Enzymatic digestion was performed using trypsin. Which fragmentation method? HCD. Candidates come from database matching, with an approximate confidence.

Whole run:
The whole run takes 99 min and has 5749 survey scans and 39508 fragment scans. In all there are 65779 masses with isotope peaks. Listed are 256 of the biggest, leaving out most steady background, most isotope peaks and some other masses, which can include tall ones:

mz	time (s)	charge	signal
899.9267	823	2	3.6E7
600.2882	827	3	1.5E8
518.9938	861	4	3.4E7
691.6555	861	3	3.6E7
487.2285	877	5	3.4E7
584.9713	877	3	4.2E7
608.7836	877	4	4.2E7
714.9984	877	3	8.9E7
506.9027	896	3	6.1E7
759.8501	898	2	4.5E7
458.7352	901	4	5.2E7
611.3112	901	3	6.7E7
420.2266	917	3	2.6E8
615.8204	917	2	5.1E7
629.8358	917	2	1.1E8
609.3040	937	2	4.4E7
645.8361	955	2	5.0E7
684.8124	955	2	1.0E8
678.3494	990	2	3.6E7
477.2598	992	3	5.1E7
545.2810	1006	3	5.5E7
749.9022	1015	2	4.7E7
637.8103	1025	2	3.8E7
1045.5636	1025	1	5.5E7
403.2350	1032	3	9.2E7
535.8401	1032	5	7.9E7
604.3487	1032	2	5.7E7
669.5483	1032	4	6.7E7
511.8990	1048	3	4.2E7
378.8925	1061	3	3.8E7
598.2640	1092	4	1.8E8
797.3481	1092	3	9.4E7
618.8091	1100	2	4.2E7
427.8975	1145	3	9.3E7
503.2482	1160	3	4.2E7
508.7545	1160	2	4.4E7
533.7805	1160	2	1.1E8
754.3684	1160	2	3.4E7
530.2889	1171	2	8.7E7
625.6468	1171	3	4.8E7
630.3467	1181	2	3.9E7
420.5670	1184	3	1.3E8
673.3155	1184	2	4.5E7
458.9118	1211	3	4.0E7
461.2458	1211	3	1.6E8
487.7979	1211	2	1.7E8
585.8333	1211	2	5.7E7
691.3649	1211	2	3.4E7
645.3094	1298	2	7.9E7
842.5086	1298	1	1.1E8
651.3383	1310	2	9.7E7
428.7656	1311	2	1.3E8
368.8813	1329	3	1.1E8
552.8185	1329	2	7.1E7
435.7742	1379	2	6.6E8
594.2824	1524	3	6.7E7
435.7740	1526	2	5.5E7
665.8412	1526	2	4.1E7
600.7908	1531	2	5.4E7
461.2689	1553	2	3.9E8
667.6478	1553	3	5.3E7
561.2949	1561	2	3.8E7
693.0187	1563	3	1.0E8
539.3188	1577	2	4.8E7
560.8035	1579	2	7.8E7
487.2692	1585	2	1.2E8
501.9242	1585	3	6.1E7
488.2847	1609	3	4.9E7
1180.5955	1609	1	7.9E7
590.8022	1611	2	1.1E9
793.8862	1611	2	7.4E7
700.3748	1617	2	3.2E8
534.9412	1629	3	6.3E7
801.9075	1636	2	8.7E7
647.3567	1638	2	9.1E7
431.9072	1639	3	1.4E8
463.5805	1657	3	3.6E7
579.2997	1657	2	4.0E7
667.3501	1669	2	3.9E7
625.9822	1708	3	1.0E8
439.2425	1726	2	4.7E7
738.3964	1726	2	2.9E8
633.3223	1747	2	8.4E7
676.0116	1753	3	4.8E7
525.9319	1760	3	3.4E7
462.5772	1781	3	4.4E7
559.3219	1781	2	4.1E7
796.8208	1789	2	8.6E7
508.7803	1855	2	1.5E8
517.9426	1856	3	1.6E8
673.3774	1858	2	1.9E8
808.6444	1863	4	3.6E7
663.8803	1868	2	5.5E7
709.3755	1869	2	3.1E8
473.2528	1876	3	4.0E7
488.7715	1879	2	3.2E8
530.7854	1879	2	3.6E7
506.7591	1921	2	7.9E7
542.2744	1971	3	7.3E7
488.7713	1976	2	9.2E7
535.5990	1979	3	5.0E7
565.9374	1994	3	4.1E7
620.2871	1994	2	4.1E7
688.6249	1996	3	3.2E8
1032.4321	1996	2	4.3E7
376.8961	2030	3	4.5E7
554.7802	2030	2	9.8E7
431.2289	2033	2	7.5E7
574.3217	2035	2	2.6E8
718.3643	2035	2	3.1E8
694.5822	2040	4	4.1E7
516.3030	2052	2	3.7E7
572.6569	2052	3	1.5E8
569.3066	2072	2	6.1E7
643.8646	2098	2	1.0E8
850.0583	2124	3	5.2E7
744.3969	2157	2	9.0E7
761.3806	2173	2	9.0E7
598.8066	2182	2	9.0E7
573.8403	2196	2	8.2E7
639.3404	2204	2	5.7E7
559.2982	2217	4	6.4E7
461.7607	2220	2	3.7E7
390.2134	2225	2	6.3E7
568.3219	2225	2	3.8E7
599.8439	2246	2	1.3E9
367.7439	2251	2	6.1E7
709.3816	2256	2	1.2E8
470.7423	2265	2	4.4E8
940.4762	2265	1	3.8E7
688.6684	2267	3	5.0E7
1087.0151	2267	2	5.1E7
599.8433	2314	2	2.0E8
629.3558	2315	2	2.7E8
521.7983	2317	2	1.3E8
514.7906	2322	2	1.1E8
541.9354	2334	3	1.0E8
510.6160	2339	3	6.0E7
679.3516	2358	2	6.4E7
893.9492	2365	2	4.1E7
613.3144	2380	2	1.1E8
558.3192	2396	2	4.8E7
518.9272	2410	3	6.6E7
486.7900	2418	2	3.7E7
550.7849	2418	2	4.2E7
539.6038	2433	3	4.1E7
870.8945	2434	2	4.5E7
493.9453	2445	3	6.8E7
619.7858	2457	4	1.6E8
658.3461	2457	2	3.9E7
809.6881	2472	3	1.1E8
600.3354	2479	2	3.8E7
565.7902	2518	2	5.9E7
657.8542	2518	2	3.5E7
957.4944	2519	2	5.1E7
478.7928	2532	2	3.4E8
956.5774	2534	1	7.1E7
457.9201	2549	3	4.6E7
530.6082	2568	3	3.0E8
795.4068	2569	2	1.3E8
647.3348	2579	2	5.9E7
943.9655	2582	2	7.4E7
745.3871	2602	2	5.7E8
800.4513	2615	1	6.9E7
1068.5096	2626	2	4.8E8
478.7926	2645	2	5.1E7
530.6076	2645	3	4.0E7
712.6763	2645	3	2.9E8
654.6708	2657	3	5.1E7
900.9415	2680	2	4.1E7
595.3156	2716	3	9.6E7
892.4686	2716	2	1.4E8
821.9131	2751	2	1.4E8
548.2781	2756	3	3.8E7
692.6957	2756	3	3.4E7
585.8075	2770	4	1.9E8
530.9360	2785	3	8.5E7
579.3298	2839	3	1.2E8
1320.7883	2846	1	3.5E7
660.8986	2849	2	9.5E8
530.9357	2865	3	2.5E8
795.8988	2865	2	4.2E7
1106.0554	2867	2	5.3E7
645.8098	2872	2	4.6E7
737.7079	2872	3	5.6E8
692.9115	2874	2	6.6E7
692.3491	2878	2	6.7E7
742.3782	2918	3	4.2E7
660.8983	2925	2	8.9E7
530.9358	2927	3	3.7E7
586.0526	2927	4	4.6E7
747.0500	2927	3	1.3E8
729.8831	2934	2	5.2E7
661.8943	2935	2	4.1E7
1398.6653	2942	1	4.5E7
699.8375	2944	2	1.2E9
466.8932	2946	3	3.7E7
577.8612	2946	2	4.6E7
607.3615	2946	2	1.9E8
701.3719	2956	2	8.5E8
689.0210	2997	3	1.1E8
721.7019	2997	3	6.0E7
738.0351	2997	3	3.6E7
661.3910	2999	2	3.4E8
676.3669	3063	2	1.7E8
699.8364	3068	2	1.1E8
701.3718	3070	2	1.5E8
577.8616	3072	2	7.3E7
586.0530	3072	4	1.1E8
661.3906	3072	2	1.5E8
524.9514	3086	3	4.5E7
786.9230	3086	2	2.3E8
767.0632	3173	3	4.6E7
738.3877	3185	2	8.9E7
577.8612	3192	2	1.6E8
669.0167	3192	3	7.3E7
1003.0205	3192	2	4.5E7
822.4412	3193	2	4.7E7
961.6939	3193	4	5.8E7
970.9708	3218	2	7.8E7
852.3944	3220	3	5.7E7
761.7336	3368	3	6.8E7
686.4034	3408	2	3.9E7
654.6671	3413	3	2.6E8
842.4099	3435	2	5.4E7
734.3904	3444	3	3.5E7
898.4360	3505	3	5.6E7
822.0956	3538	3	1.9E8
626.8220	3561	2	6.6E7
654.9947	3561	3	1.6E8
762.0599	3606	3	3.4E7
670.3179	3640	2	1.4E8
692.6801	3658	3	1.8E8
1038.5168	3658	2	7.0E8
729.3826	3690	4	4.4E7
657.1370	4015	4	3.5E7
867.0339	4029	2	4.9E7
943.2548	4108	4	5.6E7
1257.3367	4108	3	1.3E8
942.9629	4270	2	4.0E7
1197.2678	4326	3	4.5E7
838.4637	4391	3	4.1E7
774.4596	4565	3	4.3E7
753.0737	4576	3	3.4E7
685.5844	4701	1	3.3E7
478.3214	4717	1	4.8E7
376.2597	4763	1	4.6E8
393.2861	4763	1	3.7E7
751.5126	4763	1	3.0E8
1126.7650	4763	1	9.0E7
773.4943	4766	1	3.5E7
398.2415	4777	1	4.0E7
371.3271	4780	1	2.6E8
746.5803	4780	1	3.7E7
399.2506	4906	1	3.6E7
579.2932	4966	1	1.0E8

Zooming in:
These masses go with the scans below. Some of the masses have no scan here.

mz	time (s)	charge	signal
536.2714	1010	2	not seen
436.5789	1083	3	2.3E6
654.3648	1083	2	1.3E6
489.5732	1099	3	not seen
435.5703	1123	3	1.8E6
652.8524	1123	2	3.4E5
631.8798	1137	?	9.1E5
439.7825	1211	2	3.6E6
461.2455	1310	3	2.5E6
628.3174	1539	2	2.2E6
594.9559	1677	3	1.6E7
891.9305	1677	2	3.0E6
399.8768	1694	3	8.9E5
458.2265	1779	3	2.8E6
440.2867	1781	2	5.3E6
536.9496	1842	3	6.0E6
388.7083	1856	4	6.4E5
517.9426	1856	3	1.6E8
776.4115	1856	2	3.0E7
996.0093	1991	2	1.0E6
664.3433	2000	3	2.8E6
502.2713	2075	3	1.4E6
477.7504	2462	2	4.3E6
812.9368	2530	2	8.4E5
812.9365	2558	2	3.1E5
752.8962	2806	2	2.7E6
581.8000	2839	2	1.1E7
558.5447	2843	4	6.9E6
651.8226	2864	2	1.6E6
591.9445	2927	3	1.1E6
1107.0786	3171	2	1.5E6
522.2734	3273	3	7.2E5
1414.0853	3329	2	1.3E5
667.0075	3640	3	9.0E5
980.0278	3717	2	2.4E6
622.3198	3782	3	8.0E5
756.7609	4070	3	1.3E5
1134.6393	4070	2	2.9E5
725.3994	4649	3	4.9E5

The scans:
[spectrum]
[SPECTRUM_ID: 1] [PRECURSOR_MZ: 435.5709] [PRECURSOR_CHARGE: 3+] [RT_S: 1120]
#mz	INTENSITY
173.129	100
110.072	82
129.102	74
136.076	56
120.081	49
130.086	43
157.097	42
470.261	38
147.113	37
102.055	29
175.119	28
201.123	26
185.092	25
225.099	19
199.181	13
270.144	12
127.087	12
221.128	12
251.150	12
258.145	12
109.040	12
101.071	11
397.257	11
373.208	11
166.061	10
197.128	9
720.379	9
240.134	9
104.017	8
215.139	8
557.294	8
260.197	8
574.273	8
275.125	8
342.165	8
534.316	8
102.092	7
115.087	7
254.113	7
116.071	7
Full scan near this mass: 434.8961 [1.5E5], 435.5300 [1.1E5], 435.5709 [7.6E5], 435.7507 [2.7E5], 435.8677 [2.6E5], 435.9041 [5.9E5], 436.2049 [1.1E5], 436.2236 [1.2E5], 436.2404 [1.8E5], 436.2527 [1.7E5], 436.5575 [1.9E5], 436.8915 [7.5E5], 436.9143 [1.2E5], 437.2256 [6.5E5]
Assignments: [(110.072, "imm. H"), (129.102, "y1-H2O"), (130.086, "y1-NH3"), (147.113, "y1"), (157.097, "a2"), (185.092, "b2"), (254.113, "b3-H2O"), (260.197, "y2"), (397.257, "y3"), (534.316, "y4"), (720.379, "y6")]
Shortlist:
1. SPSSLLADHHIK	99%

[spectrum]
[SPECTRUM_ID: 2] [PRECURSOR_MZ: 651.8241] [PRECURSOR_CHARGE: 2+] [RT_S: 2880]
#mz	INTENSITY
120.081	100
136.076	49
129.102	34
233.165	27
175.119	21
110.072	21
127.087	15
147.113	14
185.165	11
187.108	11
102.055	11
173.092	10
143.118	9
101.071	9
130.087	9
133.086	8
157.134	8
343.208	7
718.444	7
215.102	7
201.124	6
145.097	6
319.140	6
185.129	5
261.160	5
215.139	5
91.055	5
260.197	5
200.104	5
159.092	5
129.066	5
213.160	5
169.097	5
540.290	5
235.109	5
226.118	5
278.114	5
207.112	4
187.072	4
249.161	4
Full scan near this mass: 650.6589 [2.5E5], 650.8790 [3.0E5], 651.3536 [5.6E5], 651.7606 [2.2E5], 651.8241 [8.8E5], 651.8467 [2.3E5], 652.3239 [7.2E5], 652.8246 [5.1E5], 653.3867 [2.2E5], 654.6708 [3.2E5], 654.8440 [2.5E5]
Assignments: [(102.055, "imm. E"), (120.081, "imm. F"), (129.102, "y1-H2O"), (130.087, "y1-NH3"), (136.076, "imm. Y"), (147.113, "y1"), (187.072, "internal GE"), (233.165, "a2"), (260.197, "y2"), (261.160, "b2"), (278.114, "internal NY"), (319.140, "internal GFN")]
Shortlist:
1. IFDGEGFNYIK	40%

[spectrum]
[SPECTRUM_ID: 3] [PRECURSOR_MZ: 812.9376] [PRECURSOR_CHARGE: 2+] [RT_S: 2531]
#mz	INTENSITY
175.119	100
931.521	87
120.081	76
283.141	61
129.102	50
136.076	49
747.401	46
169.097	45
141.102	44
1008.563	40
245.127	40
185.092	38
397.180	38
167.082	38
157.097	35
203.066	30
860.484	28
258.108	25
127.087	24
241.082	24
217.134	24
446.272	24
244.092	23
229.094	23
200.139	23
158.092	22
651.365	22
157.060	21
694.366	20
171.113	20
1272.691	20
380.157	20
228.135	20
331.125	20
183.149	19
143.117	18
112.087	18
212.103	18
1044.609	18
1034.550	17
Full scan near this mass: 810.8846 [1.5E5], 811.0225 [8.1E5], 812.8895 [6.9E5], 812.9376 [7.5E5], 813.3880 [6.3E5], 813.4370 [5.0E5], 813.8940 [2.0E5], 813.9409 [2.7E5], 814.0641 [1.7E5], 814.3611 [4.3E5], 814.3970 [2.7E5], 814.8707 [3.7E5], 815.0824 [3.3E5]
Assignments: [(112.087, "imm. R-NH3"), (157.097, "a2"), (158.092, "y1-NH3"), (167.082, "b2-H2O"), (175.119, "y1"), (185.092, "b2"), (245.127, "y2-NH3"), (283.141, "internal PAN"), (397.180, "internal PANN"), (446.272, "y4"), (747.401, "y7"), (860.484, "y8"), (931.521, "y9"), (1044.609, "y10"), (1272.691, "y12")]
Shortlist:
1. PSPANNIAITAELASR	99%

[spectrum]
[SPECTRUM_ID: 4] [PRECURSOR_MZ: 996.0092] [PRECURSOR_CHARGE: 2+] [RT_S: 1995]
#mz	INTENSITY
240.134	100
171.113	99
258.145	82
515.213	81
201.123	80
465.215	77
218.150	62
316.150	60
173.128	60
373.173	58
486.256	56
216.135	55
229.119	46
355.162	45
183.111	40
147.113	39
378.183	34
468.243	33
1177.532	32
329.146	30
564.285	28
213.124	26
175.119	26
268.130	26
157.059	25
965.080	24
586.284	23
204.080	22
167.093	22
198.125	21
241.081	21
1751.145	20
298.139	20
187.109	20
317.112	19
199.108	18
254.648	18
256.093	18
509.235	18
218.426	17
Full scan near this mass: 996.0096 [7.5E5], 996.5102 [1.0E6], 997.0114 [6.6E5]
Assignments: [(147.113, "y1"), (171.113, "b2"), (187.109, "internal VS"), (198.125, "internal SK-H2O"), (199.108, "internal PT"), (201.123, "y2-NH3"), (216.135, "internal SK"), (218.150, "y2"), (229.119, "internal LD"), (240.134, "b3-H2O"), (258.145, "b3"), (298.139, "internal SLD-H2O"), (316.150, "internal SLD"), (317.112, "internal SND"), (329.146, "internal NDV"), (373.173, "internal GSLD"), (378.183, "y3"), (465.215, "y4"), (468.243, "b5-H2O"), (486.256, "b5"), (515.213, "internal PTSND"), (564.285, "y5")]
Shortlist:
1. LGSLDLSKPTSNDVVSC[Carbamidomethyl]AK	98%

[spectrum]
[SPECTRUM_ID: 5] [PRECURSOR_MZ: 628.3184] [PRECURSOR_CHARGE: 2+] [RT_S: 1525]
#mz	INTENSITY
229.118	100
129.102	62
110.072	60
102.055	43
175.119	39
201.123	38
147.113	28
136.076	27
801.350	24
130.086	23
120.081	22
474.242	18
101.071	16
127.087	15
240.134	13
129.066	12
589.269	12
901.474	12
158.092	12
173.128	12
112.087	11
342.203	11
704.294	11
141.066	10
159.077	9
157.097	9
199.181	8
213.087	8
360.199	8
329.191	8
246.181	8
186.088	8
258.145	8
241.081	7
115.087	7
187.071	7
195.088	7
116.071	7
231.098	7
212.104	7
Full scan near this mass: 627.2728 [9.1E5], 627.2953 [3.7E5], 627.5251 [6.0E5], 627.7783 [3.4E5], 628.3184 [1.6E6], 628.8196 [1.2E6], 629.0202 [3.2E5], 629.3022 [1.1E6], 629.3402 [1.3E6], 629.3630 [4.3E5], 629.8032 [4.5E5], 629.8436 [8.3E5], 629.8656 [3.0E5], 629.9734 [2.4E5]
Assignments: [(101.071, "imm. Q"), (102.055, "imm. E"), (112.087, "imm. R-NH3"), (158.092, "y1-NH3"), (175.119, "y1"), (201.123, "a2"), (229.118, "b2"), (342.203, "b3"), (474.242, "y4"), (589.269, "y5"), (704.294, "y6"), (801.350, "y7")]
Shortlist:
1. VEIIPN[Deamidated]DQGNR	99%

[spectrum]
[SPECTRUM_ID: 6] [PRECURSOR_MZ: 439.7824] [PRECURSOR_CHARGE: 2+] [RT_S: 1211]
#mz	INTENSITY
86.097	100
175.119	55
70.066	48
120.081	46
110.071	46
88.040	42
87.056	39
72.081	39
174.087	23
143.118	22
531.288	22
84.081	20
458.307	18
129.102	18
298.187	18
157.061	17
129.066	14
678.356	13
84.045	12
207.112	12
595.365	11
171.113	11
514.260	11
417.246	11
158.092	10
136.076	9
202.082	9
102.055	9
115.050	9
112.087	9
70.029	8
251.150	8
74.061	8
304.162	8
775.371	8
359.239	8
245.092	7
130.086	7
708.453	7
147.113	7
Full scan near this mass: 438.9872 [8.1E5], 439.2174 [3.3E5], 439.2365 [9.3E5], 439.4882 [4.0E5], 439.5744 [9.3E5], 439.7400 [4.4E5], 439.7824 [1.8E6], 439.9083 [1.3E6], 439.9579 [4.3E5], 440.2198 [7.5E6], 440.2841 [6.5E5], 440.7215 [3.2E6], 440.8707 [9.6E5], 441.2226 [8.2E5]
Assignments: [(72.081, "imm. V"), (86.097, "imm. L/I"), (110.071, "imm. H"), (112.087, "imm. R-NH3"), (143.118, "a2"), (158.092, "y1-NH3"), (171.113, "b2"), (175.119, "y1"), (251.150, "internal LH"), (298.187, "y5++"), (359.239, "y3"), (458.307, "y4"), (595.365, "y5"), (708.453, "y6")]
Shortlist:
1. AVLHVALR	80%

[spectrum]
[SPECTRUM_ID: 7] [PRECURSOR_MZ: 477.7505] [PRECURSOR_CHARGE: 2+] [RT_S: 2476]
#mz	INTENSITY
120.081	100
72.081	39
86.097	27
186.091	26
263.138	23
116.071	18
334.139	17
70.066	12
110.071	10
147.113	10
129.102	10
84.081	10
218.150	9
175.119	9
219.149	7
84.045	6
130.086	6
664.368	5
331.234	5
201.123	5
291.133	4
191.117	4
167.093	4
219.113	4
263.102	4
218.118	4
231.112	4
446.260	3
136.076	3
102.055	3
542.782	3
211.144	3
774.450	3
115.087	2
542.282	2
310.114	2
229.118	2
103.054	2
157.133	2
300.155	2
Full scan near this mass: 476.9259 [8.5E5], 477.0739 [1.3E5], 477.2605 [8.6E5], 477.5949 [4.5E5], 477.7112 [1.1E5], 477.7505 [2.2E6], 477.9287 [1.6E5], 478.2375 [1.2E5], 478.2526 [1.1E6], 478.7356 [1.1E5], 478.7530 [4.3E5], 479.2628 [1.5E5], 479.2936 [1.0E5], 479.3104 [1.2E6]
Assignments: [(72.081, "imm. V"), (84.045, "imm. E-H2O"), (84.081, "imm. K-NH3"), (102.055, "imm. E"), (120.081, "imm. F"), (129.102, "y1-H2O"), (130.086, "y1-NH3"), (147.113, "y1"), (201.123, "y2-NH3"), (218.150, "y2"), (229.118, "internal VE"), (263.102, "b2"), (300.155, "internal VEA"), (446.260, "y4")]
Shortlist:
1. FDVFVEAK	60%

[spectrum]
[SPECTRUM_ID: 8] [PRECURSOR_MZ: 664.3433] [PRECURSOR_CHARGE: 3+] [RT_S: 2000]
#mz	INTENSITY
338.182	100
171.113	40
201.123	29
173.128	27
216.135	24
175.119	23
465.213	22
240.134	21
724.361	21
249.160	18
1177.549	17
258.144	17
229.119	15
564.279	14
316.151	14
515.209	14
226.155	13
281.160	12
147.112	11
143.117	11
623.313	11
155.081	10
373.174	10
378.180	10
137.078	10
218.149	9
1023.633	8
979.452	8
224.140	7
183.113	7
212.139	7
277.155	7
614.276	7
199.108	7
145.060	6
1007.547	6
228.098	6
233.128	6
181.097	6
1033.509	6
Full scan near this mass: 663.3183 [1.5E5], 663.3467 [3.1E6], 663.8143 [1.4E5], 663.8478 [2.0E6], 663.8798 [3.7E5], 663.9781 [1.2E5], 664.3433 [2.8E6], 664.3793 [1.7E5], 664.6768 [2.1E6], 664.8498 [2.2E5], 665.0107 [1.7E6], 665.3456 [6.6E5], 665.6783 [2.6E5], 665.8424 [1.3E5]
The same neutral mass as scan 4, in a different charge state and at about the same time. Shared peaks include that scan's b2, b3, y1, y2, y3, y4 and y5.
Assignments: [(143.117, "a2"), (147.112, "y1"), (171.113, "b2"), (201.123, "y2-NH3"), (218.149, "y2"), (240.134, "b3-H2O"), (258.144, "b3"), (316.151, "internal SLD"), (373.174, "internal GSLD"), (378.180, "y3"), (465.213, "y4"), (515.209, "internal PTSND"), (564.279, "y5"), (614.276, "internal PTSNDV"), (979.452, "y9"), (1177.549, "y11")]
Shortlist:
1. LGSLDLSKPTSNDVVSC[Carbamidomethyl]AK	99%

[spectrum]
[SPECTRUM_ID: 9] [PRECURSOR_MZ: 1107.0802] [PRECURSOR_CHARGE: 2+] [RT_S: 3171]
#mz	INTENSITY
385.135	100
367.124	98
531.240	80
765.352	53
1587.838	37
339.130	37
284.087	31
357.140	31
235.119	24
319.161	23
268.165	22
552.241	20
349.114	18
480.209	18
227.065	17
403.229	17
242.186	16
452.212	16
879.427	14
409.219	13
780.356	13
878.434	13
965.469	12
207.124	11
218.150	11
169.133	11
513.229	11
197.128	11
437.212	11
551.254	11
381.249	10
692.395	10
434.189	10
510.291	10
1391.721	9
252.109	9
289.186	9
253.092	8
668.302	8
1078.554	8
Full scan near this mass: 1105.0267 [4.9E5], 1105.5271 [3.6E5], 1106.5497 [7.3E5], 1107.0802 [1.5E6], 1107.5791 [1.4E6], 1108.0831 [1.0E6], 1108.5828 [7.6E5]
Assignments: [(169.133, "internal PV-CO"), (197.128, "internal PV"), (207.124, "internal PH-CO"), (227.065, "b2"), (235.119, "internal PH"), (242.186, "internal LK"), (268.165, "internal PVA"), (284.087, "b3"), (319.161, "y3"), (357.140, "a4"), (367.124, "b4-H2O"), (381.249, "internal PVAI"), (385.135, "b4"), (434.189, "y4"), (480.209, "b5-H2O"), (510.291, "internal PVAIE"), (513.229, "y5-H2O"), (531.240, "y5"), (668.302, "y6"), (765.352, "y7"), (878.434, "y8"), (965.469, "y9"), (1078.554, "y10"), (1391.721, "y13"), (1587.838, "y15")]
Shortlist:
1. EN[Ammonia-loss]GTLKPVAIELSLPHPDGDK	70%

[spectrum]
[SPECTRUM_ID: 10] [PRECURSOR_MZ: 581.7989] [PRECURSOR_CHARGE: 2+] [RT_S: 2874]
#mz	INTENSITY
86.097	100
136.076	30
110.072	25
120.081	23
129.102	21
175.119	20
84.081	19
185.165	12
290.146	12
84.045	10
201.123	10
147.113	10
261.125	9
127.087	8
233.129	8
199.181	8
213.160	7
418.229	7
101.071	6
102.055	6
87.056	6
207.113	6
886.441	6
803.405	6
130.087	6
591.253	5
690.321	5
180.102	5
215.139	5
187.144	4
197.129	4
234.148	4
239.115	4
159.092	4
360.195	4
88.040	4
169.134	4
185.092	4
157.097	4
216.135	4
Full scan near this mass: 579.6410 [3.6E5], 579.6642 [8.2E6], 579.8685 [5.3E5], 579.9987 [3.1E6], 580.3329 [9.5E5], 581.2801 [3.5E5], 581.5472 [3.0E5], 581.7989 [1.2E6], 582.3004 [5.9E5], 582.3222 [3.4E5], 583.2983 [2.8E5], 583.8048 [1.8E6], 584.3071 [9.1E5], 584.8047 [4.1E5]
Assignments: [(86.097, "imm. L/I"), (88.040, "imm. D"), (159.092, "imm. W"), (175.119, "y1"), (185.165, "a2"), (213.160, "b2"), (290.146, "y2"), (360.195, "b3"), (591.253, "y4"), (690.321, "y5"), (803.405, "y6"), (886.441, "y7-CH4SO")]
Shortlist:
1. VLM[Oxidation]LVWDDR	99%

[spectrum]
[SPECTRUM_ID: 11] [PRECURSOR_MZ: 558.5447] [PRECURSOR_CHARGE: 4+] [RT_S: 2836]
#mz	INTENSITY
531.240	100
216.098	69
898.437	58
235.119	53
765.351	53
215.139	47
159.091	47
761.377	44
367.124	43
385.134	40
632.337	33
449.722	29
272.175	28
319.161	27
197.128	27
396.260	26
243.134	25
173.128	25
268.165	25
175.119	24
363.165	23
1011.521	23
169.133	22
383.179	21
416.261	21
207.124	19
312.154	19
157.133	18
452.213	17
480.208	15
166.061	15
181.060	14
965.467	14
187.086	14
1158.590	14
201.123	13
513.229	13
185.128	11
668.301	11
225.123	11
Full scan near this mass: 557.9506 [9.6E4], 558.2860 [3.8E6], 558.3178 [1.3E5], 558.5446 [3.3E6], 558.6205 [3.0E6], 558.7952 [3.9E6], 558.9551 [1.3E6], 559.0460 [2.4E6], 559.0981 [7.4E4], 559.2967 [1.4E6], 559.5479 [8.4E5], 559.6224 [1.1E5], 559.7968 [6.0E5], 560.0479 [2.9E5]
Assignments: [(268.165, "internal PVA"), (319.161, "y3"), (383.179, "y7++"), (385.134, "b4-H2O"), (396.260, "internal KPVA"), (513.229, "y5-H2O"), (531.240, "y5"), (668.301, "y6"), (765.351, "y7"), (965.467, "y9")]
Shortlist:
1. EN[Deamidated]GTLKPVAIELSLPHPDGDK	85%

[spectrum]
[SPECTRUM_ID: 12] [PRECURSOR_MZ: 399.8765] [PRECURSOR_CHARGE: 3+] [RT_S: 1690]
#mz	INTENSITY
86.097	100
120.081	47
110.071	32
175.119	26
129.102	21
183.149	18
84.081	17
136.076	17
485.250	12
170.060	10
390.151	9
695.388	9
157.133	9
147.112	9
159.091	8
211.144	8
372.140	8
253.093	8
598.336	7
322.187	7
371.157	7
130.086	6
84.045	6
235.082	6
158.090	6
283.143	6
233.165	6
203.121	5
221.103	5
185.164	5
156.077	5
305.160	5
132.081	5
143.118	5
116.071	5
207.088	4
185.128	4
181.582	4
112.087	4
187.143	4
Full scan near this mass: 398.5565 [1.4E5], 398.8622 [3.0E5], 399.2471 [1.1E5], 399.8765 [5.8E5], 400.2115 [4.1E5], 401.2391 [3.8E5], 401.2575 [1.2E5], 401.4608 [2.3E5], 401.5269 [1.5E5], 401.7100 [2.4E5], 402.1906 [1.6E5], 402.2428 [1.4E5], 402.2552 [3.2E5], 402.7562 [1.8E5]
Assignments: [(86.097, "imm. L/I"), (110.071, "imm. H"), (112.087, "imm. R-NH3"), (120.081, "imm. F"), (136.076, "imm. Y"), (158.090, "y1-NH3"), (175.119, "y1"), (183.149, "internal IP-CO"), (211.144, "internal IP"), (235.082, "b2-H2O"), (253.093, "b2"), (305.160, "y2-NH3"), (322.187, "y2"), (372.140, "b3-H2O"), (390.151, "b3"), (485.250, "y3"), (598.336, "y4"), (695.388, "y5")]
Shortlist:
1. HN[Deamidated]HIPIYFR	50%
2. HN[Deamidated]HIPLYFR	50%

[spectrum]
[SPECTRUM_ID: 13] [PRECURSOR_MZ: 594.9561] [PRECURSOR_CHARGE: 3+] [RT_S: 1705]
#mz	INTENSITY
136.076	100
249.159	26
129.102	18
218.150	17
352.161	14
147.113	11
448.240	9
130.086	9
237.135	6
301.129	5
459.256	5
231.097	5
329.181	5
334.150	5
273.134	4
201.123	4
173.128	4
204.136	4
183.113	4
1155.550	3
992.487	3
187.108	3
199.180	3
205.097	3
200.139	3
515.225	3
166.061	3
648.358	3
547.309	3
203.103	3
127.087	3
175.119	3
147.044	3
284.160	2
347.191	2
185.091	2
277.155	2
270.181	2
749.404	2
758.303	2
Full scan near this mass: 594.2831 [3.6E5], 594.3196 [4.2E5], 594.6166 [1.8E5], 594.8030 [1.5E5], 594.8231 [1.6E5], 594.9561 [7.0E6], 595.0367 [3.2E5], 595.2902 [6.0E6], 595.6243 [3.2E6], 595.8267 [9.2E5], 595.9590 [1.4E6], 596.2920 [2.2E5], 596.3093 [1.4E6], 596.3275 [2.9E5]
Assignments: [(129.102, "y1-H2O"), (130.086, "y1-NH3"), (136.076, "imm. Y"), (147.113, "y1"), (185.091, "internal TT-H2O"), (200.139, "y2-H2O"), (201.123, "y2-NH3"), (203.103, "internal TT"), (218.150, "y2"), (231.097, "internal ET"), (237.135, "internal VH"), (249.159, "a2"), (273.134, "internal HY-CO"), (277.155, "b2"), (301.129, "internal HY"), (329.181, "y3-H2O"), (347.191, "y3"), (352.161, "internal DVH"), (448.240, "y4"), (515.225, "internal DVHY"), (547.309, "y5"), (648.358, "y6"), (749.404, "y7"), (992.487, "y9"), (1155.550, "y10")]
Shortlist:
1. YIDVHYNETTVTEAK	99%

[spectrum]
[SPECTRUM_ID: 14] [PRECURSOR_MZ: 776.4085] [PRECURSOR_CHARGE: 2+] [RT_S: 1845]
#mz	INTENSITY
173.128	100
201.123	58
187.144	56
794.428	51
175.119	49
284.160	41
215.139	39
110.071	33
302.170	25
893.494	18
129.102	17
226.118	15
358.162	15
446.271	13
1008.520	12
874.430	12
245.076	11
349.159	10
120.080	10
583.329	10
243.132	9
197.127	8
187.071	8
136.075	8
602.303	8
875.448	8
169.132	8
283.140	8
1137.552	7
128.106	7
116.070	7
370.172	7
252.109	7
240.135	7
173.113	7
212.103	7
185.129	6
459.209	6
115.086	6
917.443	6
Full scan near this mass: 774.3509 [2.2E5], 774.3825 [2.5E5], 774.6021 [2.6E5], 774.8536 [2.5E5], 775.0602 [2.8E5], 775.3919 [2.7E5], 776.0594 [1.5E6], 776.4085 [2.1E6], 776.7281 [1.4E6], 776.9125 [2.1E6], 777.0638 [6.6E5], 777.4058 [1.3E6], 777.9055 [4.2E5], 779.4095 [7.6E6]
Assignments: [(110.071, "imm. H"), (169.132, "internal VP-CO"), (173.128, "a2"), (175.119, "y1"), (187.144, "internal LT-CO"), (197.127, "internal VP"), (201.123, "b2"), (212.103, "internal PN"), (215.139, "internal LT"), (243.132, "internal LE"), (245.076, "internal ED"), (252.109, "internal NH"), (284.160, "b3-H2O"), (302.170, "b3"), (349.159, "internal PNH"), (358.162, "internal LED"), (446.271, "y4"), (459.209, "internal TLED"), (583.329, "y5"), (794.428, "y7"), (893.494, "y8"), (1008.520, "y9"), (1137.552, "y10")]
Shortlist:
1. SLTLEDVPNHGTIR	99%

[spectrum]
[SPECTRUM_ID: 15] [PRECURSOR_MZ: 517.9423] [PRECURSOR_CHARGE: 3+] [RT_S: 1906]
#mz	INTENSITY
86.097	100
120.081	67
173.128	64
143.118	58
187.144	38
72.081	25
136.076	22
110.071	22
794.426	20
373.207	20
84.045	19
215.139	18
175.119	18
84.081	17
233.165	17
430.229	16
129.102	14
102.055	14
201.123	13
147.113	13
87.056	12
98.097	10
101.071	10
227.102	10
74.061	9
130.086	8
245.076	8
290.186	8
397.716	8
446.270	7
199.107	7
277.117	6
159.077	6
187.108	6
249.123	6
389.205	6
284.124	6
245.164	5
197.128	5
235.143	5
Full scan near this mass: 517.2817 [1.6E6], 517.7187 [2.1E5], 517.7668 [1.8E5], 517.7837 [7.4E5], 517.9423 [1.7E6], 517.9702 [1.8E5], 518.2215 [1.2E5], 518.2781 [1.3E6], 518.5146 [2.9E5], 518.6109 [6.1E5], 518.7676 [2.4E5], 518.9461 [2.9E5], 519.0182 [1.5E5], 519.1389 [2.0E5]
Same neutral mass as scan 14, at another charge. The peaks in common include that scan's b2, y1, y4 and y7.
Assignments: [(72.081, "imm. V"), (74.061, "imm. T"), (84.045, "imm. E-H2O"), (86.097, "imm. L/I"), (87.056, "imm. N"), (102.055, "imm. E"), (110.071, "imm. H"), (173.128, "a2"), (175.119, "y1"), (201.123, "b2"), (389.205, "y7-NH3++"), (397.716, "y7++"), (446.270, "y4"), (794.426, "y7")]
Shortlist:
1. SLTLEDVPNHGTIR	90%

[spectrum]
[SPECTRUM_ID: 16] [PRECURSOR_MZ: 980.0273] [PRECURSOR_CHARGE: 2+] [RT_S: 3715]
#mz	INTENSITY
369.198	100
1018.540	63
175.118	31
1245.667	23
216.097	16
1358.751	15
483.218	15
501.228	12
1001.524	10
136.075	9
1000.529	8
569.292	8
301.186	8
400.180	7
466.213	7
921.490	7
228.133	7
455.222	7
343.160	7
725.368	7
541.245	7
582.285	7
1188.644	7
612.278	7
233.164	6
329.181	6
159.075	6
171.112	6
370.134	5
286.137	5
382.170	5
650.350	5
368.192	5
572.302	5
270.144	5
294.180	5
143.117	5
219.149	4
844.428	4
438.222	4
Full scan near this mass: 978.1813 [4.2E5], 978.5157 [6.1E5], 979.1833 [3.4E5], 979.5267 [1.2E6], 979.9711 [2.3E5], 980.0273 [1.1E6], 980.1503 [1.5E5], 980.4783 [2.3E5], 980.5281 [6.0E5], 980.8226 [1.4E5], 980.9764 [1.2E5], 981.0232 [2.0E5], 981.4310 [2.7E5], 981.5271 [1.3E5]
Assignments: [(143.117, "internal GL-CO"), (159.075, "b2"), (171.112, "internal GL"), (175.118, "y1"), (216.097, "b3"), (228.133, "internal GGL"), (286.137, "internal LGD"), (301.186, "a4"), (329.181, "b4"), (343.160, "internal GLGD"), (368.192, "b5-H2O"), (369.198, "y3"), (466.213, "y4-NH3"), (483.218, "b6-H2O"), (501.228, "b6"), (582.285, "b7-H2O"), (1001.524, "y10-H2O")]
Shortlist:
1. TGGLGDVLGGLPPALSANGHR	90%

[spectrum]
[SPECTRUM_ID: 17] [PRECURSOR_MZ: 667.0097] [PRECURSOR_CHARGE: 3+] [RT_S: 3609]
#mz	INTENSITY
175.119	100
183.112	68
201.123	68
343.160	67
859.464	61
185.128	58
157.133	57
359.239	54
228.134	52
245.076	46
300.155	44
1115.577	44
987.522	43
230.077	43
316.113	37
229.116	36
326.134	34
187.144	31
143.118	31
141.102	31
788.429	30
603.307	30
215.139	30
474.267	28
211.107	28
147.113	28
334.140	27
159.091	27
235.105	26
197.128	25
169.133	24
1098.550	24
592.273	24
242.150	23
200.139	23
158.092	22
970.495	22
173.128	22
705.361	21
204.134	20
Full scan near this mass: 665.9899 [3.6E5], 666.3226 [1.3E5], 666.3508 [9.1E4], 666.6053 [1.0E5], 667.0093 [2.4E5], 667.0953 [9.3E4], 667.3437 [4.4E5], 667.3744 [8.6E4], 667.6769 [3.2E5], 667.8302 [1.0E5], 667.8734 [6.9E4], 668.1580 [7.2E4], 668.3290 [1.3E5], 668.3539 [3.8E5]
Assignments: [(157.133, "internal AL-CO"), (158.092, "y1-NH3"), (175.119, "y1"), (185.128, "internal AL"), (200.139, "a2"), (201.123, "internal DL-CO"), (211.107, "b2-NH3"), (228.134, "b2"), (229.116, "internal DL"), (230.077, "internal ND"), (242.150, "internal LQ"), (245.076, "internal ED"), (300.155, "internal DAL"), (316.113, "internal EDA"), (326.134, "b3-NH3"), (343.160, "b3"), (359.239, "y3"), (474.267, "y4"), (603.307, "y5"), (788.429, "y6"), (859.464, "y7"), (970.495, "y8-NH3"), (987.522, "y8"), (1098.550, "y9-NH3"), (1115.577, "y9")]
Shortlist:
1. LNDLEDALQQAK[Carbamidomethyl]EDLAR	90%

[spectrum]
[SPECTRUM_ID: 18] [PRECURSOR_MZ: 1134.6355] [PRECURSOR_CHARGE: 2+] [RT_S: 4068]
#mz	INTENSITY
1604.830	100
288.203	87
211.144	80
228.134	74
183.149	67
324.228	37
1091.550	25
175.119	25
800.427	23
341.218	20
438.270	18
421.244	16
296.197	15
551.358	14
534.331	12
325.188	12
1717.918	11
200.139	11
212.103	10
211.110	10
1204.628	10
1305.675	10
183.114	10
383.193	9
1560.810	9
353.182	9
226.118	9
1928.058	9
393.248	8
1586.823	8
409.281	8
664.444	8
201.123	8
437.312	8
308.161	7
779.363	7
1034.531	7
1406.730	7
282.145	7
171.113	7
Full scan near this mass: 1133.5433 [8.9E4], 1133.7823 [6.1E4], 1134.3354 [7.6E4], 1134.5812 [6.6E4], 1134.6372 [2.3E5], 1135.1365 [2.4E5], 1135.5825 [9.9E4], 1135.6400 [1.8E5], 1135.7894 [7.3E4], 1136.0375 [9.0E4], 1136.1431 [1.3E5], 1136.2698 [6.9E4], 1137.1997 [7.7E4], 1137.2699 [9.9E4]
Assignments: [(171.113, "internal IG"), (175.119, "y1"), (183.149, "internal LP-CO"), (200.139, "a2"), (211.110, "b2-NH3"), (211.144, "internal LP"), (226.118, "internal PQ"), (228.134, "b2"), (288.203, "y2"), (324.228, "internal LPI"), (325.188, "internal NLP"), (341.218, "b3"), (421.244, "b4-NH3"), (437.312, "internal LPIL"), (438.270, "b4"), (534.331, "b5-NH3"), (551.358, "b5"), (664.444, "b6"), (800.427, "y7"), (1034.531, "y9"), (1091.550, "y10"), (1204.628, "y11"), (1305.675, "y12"), (1406.730, "y13"), (1586.823, "y15-H2O"), (1604.830, "y15"), (1717.918, "y16"), (1928.058, "y18")]
Shortlist:
1. LNLPILPTTTIGSFPQTADLR	99%

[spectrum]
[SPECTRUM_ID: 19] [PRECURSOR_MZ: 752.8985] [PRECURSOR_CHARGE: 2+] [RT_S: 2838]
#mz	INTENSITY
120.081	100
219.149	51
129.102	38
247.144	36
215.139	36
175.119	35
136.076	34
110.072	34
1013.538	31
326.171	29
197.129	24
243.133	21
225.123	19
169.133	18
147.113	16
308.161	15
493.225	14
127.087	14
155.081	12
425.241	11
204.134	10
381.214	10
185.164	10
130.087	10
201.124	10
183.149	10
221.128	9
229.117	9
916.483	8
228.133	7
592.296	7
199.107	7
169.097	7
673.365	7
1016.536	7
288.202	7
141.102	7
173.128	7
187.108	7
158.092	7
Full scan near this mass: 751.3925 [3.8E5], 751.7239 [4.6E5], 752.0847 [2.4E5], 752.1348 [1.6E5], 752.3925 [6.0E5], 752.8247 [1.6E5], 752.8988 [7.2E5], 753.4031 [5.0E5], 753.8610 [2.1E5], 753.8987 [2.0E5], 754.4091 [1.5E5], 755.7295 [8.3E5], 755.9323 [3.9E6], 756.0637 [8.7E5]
Assignments: [(120.081, "imm. F"), (129.102, "y1-H2O"), (130.087, "y1-NH3"), (147.113, "y1"), (187.108, "y2-NH3"), (204.134, "y2"), (219.149, "a2"), (247.144, "b2"), (308.161, "internal EPV-H2O"), (326.171, "internal EPV"), (425.241, "internal PVEV"), (493.225, "y5"), (592.296, "y6")]
Shortlist:
1. FVIEPVEVVSSDGK	90%

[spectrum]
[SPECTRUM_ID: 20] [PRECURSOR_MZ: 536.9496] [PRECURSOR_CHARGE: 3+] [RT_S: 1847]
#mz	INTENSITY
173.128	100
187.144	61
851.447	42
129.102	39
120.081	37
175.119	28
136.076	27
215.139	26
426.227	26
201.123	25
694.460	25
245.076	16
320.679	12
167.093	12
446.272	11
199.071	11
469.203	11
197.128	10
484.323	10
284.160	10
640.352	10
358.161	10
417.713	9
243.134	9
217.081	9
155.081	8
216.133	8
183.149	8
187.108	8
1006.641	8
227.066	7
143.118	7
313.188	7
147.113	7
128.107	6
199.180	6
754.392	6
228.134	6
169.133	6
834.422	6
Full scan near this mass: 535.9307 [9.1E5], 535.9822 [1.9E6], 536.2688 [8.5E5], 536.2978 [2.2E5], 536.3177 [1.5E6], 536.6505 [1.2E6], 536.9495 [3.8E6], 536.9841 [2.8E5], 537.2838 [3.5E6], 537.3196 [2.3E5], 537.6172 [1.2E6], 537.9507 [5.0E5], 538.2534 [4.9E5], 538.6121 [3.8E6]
Assignments: [(169.133, "internal VP-CO"), (173.128, "a2"), (175.119, "y1"), (187.144, "internal LT-CO"), (197.128, "internal VP"), (201.123, "b2"), (215.139, "internal LT"), (217.081, "internal ED-CO"), (227.066, "internal ED-H2O"), (243.134, "internal LE"), (245.076, "internal ED"), (284.160, "b3-H2O"), (320.679, "y5++"), (358.161, "internal LED"), (417.713, "y7-NH3++"), (426.227, "y7++"), (446.272, "y4"), (640.352, "y5"), (754.392, "y6"), (834.422, "y7-NH3"), (851.447, "y7")]
Shortlist:
1. SLTLEDVPNH[Carbamidomethyl]GTIR	40%

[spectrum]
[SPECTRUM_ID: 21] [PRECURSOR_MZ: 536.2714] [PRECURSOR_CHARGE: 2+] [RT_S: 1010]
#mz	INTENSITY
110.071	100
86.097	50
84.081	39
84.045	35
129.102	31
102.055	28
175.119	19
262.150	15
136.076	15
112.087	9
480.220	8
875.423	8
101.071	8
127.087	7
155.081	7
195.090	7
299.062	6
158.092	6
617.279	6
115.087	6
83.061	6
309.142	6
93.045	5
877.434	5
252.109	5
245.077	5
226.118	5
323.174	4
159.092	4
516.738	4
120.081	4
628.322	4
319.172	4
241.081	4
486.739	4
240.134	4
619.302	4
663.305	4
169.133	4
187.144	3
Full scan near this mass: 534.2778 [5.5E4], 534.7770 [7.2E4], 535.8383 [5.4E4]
Assignments: [(84.045, "imm. E-H2O"), (86.097, "imm. L/I"), (101.071, "imm. Q"), (102.055, "imm. E"), (112.087, "imm. R-NH3"), (158.092, "y1-NH3"), (169.133, "a2"), (175.119, "y1"), (226.118, "internal PGA"), (262.150, "y2"), (486.739, "y9++"), (619.302, "y5"), (875.423, "y8")]
Shortlist:
1. VPGAQLEDSR	90%

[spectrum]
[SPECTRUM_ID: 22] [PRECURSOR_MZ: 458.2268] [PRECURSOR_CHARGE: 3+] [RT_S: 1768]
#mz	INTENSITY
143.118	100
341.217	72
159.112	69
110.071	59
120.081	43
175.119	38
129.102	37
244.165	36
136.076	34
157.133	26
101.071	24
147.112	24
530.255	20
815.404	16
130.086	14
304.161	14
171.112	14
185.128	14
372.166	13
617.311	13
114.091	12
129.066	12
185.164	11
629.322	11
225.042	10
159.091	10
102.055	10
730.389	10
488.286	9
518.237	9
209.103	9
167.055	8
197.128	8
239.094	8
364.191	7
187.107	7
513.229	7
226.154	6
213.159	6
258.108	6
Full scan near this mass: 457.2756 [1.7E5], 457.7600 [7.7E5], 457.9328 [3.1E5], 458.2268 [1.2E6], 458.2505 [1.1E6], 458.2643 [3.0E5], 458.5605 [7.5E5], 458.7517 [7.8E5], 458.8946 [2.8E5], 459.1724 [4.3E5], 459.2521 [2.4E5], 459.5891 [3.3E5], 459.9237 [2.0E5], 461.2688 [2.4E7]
Assignments: [(102.055, "imm. E"), (110.071, "imm. H"), (136.076, "imm. Y"), (159.091, "imm. W"), (159.112, "a2"), (175.119, "y1"), (187.107, "b2"), (304.161, "y2"), (372.166, "internal YAH"), (513.229, "y4-NH3"), (530.255, "y4"), (629.322, "y5"), (815.404, "y6")]
Shortlist:
1. SVYAHWVPEER	99%

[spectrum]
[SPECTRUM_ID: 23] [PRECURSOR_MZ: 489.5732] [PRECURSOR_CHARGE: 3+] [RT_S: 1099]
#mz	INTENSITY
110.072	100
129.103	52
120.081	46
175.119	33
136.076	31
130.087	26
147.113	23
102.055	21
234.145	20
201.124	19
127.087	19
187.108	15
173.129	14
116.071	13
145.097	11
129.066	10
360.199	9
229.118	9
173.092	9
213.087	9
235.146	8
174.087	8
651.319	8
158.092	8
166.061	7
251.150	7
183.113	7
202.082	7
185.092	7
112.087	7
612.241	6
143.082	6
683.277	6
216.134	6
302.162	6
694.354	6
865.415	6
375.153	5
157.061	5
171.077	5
Assignments: [(110.072, "imm. H"), (120.081, "imm. F"), (129.103, "y1-H2O"), (130.087, "y1-NH3"), (147.113, "y1"), (174.087, "a2"), (202.082, "b2"), (216.134, "y2-H2O"), (234.145, "y2"), (612.241, "internal PDFHD"), (683.277, "internal PDFHDA")]
Shortlist:
1. NSIHPDFHDAVSK	90%

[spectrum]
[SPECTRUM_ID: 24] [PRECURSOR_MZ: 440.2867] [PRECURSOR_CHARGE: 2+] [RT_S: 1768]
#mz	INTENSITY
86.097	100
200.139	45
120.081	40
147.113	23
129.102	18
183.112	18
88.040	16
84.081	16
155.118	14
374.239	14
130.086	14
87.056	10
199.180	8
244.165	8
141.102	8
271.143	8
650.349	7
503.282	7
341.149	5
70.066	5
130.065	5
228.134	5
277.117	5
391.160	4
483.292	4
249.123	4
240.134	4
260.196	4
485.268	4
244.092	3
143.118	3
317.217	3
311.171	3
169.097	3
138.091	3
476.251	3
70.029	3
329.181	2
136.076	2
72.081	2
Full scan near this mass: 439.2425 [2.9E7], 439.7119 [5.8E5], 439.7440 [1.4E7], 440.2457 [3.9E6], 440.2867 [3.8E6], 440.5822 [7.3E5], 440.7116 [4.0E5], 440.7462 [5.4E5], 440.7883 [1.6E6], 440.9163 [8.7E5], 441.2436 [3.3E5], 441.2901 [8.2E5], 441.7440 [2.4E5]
Assignments: [(70.066, "imm. P"), (84.081, "imm. K-NH3"), (86.097, "imm. L/I"), (129.102, "y1-H2O"), (130.086, "y1-NH3"), (147.113, "y1"), (199.180, "a2"), (240.134, "internal PAA"), (244.165, "y2"), (483.292, "y5")]
Shortlist:
1. IIGIPAAPK	90%
Likely interfering peptide: NLFEGGIK, 2+, precursor 439.24. Ions: b2 228.134, y2 260.196, y3 317.217, y4 374.239, y5 503.282, y6 650.349

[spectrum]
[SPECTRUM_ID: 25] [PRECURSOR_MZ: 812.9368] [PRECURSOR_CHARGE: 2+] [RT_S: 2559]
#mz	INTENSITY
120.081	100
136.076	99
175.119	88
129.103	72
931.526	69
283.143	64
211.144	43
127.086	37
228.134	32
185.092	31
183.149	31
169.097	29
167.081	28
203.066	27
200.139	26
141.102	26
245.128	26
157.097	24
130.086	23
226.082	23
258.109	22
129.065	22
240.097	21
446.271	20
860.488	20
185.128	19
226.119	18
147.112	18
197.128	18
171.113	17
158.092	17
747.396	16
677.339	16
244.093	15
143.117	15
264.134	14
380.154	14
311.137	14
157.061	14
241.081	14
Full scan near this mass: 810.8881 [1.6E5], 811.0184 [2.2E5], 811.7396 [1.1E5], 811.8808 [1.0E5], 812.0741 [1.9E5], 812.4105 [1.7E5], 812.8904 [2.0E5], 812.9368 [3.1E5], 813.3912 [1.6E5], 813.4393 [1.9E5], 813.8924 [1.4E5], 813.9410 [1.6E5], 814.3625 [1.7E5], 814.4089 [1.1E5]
Same precursor as scan 3 and at about the same time. The peaks in common include scan 3's b2, y1, y4, y7, y8 and y9.
Assignments: [(157.097, "a2"), (158.092, "y1-NH3"), (167.081, "b2-H2O"), (175.119, "y1"), (185.092, "b2"), (245.128, "y2-NH3"), (264.134, "b3-H2O"), (446.271, "y4"), (747.396, "y7"), (860.488, "y8"), (931.526, "y9")]
Shortlist:
1. PSPANNIAITAELASR	90%

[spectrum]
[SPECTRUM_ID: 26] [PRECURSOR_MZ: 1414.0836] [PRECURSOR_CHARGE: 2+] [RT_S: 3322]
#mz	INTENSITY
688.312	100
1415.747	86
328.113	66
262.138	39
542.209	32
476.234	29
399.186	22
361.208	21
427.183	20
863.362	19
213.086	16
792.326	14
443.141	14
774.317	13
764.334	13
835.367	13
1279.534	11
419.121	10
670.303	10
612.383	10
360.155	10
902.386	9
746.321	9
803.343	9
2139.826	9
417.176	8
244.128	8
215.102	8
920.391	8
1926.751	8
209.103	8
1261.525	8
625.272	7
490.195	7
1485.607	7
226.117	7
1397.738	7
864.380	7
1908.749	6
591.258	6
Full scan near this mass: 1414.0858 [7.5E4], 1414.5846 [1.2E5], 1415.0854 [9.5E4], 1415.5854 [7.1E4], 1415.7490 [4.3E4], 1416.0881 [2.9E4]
Assignments: [(209.103, "internal HA"), (213.086, "internal DP"), (215.102, "internal DV"), (226.117, "internal AGP"), (244.128, "y2-H2O"), (262.138, "y2"), (328.113, "internal DPD"), (360.155, "internal PFD"), (361.208, "y3"), (417.176, "internal GPFD"), (419.121, "internal C[Carbamidomethyl]E[Methyl]D"), (427.183, "internal DVDP"), (443.141, "internal DPDD"), (476.234, "y4"), (490.195, "b5-H2O"), (542.209, "internal PDDVD"), (591.258, "y5"), (670.303, "y6-H2O"), (688.312, "y6"), (764.334, "a7"), (774.317, "b7-H2O"), (792.326, "b7"), (803.343, "y7"), (835.367, "a8"), (863.362, "b8"), (902.386, "b9-H2O"), (920.391, "b9"), (1261.525, "b12-H2O"), (1279.534, "b12"), (2139.826, "b19")]
Shortlist:
1. EGYTGFHAGPFDVEC[Carbamidomethyl]E[Methyl]DVDPDDVDK	15%
2. EGYTGFHAGPFDVE[Methyl]C[Carbamidomethyl]EDVDPDDVDK	15%
3. EGYTGFHAGPFDVEC[Carbamidomethyl]ED[Methyl]VDPDDVDK	5%

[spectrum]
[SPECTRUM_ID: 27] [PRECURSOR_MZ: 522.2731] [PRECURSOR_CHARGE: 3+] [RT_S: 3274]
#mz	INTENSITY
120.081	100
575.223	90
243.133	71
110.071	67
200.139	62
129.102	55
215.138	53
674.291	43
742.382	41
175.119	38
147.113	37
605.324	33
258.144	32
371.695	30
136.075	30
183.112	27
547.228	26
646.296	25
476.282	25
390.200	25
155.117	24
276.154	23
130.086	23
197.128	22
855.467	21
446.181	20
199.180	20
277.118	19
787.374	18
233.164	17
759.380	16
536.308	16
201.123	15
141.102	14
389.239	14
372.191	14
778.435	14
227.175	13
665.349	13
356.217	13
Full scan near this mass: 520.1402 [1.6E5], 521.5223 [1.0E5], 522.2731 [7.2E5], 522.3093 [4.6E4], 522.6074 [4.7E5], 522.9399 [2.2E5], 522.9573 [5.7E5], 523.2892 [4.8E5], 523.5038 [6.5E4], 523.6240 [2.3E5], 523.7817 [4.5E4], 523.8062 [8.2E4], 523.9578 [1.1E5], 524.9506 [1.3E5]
Assignments: [(120.081, "imm. F"), (129.102, "y1-H2O"), (130.086, "y1-NH3"), (147.113, "y1"), (258.144, "y2-H2O"), (276.154, "y2"), (356.217, "internal LLE"), (372.191, "internal LEF-H2O"), (389.239, "y3"), (390.200, "internal LEF"), (446.181, "b3"), (536.308, "y4"), (547.228, "a4"), (575.223, "b4"), (646.296, "a5"), (665.349, "y5"), (674.291, "b5"), (759.380, "a6"), (778.435, "y6"), (787.374, "b6")]
Shortlist:
1. RC[Carbamidomethyl]EEVLLEFIEK	99%

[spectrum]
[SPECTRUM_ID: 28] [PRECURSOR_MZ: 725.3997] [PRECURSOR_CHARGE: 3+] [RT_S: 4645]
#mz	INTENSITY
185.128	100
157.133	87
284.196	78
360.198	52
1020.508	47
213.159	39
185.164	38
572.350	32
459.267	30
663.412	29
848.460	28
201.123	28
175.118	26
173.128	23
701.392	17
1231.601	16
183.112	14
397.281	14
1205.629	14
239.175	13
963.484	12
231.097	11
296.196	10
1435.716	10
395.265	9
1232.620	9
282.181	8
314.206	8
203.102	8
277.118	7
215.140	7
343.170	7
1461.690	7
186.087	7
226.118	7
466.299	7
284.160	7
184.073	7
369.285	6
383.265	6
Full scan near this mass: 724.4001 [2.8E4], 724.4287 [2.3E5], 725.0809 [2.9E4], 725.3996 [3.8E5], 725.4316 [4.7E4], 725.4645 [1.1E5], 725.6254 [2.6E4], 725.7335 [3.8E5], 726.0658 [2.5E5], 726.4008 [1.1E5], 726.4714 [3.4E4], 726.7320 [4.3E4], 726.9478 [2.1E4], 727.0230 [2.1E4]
Assignments: none made
Shortlist: unassigned

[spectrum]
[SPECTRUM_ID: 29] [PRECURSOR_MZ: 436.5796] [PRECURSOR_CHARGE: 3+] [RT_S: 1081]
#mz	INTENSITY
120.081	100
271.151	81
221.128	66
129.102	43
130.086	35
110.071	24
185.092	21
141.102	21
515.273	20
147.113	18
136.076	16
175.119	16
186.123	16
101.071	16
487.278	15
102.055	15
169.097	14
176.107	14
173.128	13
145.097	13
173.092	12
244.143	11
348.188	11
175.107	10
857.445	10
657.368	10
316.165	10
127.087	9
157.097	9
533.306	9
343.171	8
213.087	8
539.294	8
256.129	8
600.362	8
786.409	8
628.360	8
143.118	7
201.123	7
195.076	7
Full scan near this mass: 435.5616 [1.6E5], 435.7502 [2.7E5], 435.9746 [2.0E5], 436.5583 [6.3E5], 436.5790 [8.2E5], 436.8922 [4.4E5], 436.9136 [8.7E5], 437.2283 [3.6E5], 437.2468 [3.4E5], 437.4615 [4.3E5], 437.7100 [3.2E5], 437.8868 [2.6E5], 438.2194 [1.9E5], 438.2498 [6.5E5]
Assignments: [(120.081, "imm. F"), (129.102, "y1-H2O"), (130.086, "y1-NH3"), (147.113, "y1"), (271.151, "b2"), (348.188, "y3"), (487.278, "a4"), (515.273, "b4"), (533.306, "y4"), (600.362, "a5"), (628.360, "b5")]
Shortlist:
1. RNPFLFK[Carbamidomethyl]SNK	90%

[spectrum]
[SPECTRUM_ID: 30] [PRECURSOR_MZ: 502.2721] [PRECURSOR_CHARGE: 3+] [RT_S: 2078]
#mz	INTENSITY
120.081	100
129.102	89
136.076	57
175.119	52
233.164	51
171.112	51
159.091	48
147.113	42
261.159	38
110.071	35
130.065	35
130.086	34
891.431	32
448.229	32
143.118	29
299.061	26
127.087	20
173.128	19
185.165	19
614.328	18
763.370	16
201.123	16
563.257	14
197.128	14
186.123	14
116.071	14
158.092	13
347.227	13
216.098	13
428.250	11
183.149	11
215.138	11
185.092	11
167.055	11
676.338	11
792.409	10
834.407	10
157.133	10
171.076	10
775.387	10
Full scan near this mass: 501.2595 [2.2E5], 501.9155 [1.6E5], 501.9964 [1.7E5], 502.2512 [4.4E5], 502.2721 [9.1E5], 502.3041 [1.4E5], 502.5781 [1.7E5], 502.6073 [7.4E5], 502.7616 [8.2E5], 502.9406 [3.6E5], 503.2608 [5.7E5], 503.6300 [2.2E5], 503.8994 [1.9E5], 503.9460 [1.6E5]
Assignments: [(129.102, "y1-H2O"), (130.086, "y1-NH3"), (147.113, "y1"), (159.091, "imm. W"), (186.123, "b2"), (347.227, "y3"), (428.250, "b4"), (614.328, "b5"), (775.387, "y7-NH3"), (792.409, "y7")]
Shortlist:
1. KGLEWVNTTESLK	99%

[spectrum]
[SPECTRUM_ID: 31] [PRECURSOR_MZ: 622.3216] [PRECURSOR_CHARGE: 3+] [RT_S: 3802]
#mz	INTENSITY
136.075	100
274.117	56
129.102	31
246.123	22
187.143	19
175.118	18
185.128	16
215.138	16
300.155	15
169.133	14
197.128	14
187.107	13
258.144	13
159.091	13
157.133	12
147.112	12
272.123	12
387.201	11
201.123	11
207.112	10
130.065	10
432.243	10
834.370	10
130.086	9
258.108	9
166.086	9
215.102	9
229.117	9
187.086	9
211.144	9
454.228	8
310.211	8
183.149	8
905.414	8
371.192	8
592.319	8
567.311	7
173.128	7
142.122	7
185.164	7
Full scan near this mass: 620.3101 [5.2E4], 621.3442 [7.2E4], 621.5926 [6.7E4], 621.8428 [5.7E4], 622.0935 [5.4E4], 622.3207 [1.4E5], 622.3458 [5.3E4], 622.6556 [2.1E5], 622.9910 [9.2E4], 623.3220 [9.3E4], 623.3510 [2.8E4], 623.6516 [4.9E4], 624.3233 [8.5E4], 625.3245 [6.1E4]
Assignments: none made
Shortlist: unassigned

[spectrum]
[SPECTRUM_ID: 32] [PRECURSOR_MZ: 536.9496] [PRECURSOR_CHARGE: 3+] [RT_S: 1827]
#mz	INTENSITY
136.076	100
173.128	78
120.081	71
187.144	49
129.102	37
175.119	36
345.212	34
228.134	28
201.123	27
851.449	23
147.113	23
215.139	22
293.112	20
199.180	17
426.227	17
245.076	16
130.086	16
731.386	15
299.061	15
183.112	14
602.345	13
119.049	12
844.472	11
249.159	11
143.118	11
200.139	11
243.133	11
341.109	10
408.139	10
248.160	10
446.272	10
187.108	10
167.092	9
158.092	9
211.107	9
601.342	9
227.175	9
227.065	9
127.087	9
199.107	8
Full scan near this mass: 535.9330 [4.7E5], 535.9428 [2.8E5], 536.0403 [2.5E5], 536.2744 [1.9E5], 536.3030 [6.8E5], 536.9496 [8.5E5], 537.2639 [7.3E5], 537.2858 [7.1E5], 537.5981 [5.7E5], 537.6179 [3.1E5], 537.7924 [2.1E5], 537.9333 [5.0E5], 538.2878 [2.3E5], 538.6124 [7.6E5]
Assignments: [(158.092, "y1-NH3"), (173.128, "a2"), (175.119, "y1"), (183.112, "b2-H2O"), (201.123, "b2"), (426.227, "y7++"), (446.272, "y4"), (851.449, "y7")]
Shortlist:
1. SLTLEDVPNH[Carbamidomethyl]GTIR	35%

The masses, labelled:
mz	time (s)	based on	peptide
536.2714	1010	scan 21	VPGAQLEDSR
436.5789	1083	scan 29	RNPFLFK[Carbamidomethyl]SNK
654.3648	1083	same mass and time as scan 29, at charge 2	RNPFLFK[Carbamidomethyl]SNK
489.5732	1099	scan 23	NSIHPDFHDAVSK
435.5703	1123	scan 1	SPSSLLADHHIK
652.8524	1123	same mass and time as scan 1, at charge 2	SPSSLLADHHIK
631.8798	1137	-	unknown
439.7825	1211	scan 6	AVLHVALR (uncertain)
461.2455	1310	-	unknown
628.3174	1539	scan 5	VEIIPN[Deamidated]DQGNR
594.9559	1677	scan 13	YIDVHYNETTVTEAK
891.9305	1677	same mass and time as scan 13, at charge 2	YIDVHYNETTVTEAK
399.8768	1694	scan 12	HN[Deamidated]HIPIYFR (I or L uncertain)
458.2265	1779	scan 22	SVYAHWVPEER
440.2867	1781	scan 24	IIGIPAAPK
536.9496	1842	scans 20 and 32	SLTLEDVPNH[Carbamidomethyl]GTIR (only a guess)
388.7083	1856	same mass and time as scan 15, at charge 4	SLTLEDVPNHGTIR
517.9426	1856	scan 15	SLTLEDVPNHGTIR
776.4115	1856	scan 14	SLTLEDVPNHGTIR
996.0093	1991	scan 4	LGSLDLSKPTSNDVVSC[Carbamidomethyl]AK
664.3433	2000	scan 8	LGSLDLSKPTSNDVVSC[Carbamidomethyl]AK
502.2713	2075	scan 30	KGLEWVNTTESLK
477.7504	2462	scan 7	FDVFVEAK (uncertain)
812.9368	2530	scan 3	PSPANNIAITAELASR
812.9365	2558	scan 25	PSPANNIAITAELASR
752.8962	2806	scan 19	FVIEPVEVVSSDGK
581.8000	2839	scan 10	VLM[Oxidation]LVWDDR
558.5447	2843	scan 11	EN[Deamidated]GTLKPVAIELSLPHPDGDK
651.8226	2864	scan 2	IFDGEGFNYIK (only a guess)
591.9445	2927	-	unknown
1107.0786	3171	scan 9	EN[Ammonia-loss]GTLKPVAIELSLPHPDGDK (uncertain)
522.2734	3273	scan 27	RC[Carbamidomethyl]EEVLLEFIEK
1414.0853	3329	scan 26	EGYTGFHAGPFDVEC[Carbamidomethyl]E[Methyl]DVDPDDVDK (only a guess)
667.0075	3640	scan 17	LNDLEDALQQAK[Carbamidomethyl]EDLAR
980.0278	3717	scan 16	TGGLGDVLGGLPPALSANGHR
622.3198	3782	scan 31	unknown
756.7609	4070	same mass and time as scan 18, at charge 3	LNLPILPTTTIGSFPQTADLR
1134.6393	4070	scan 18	LNLPILPTTTIGSFPQTADLR
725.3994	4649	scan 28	unknown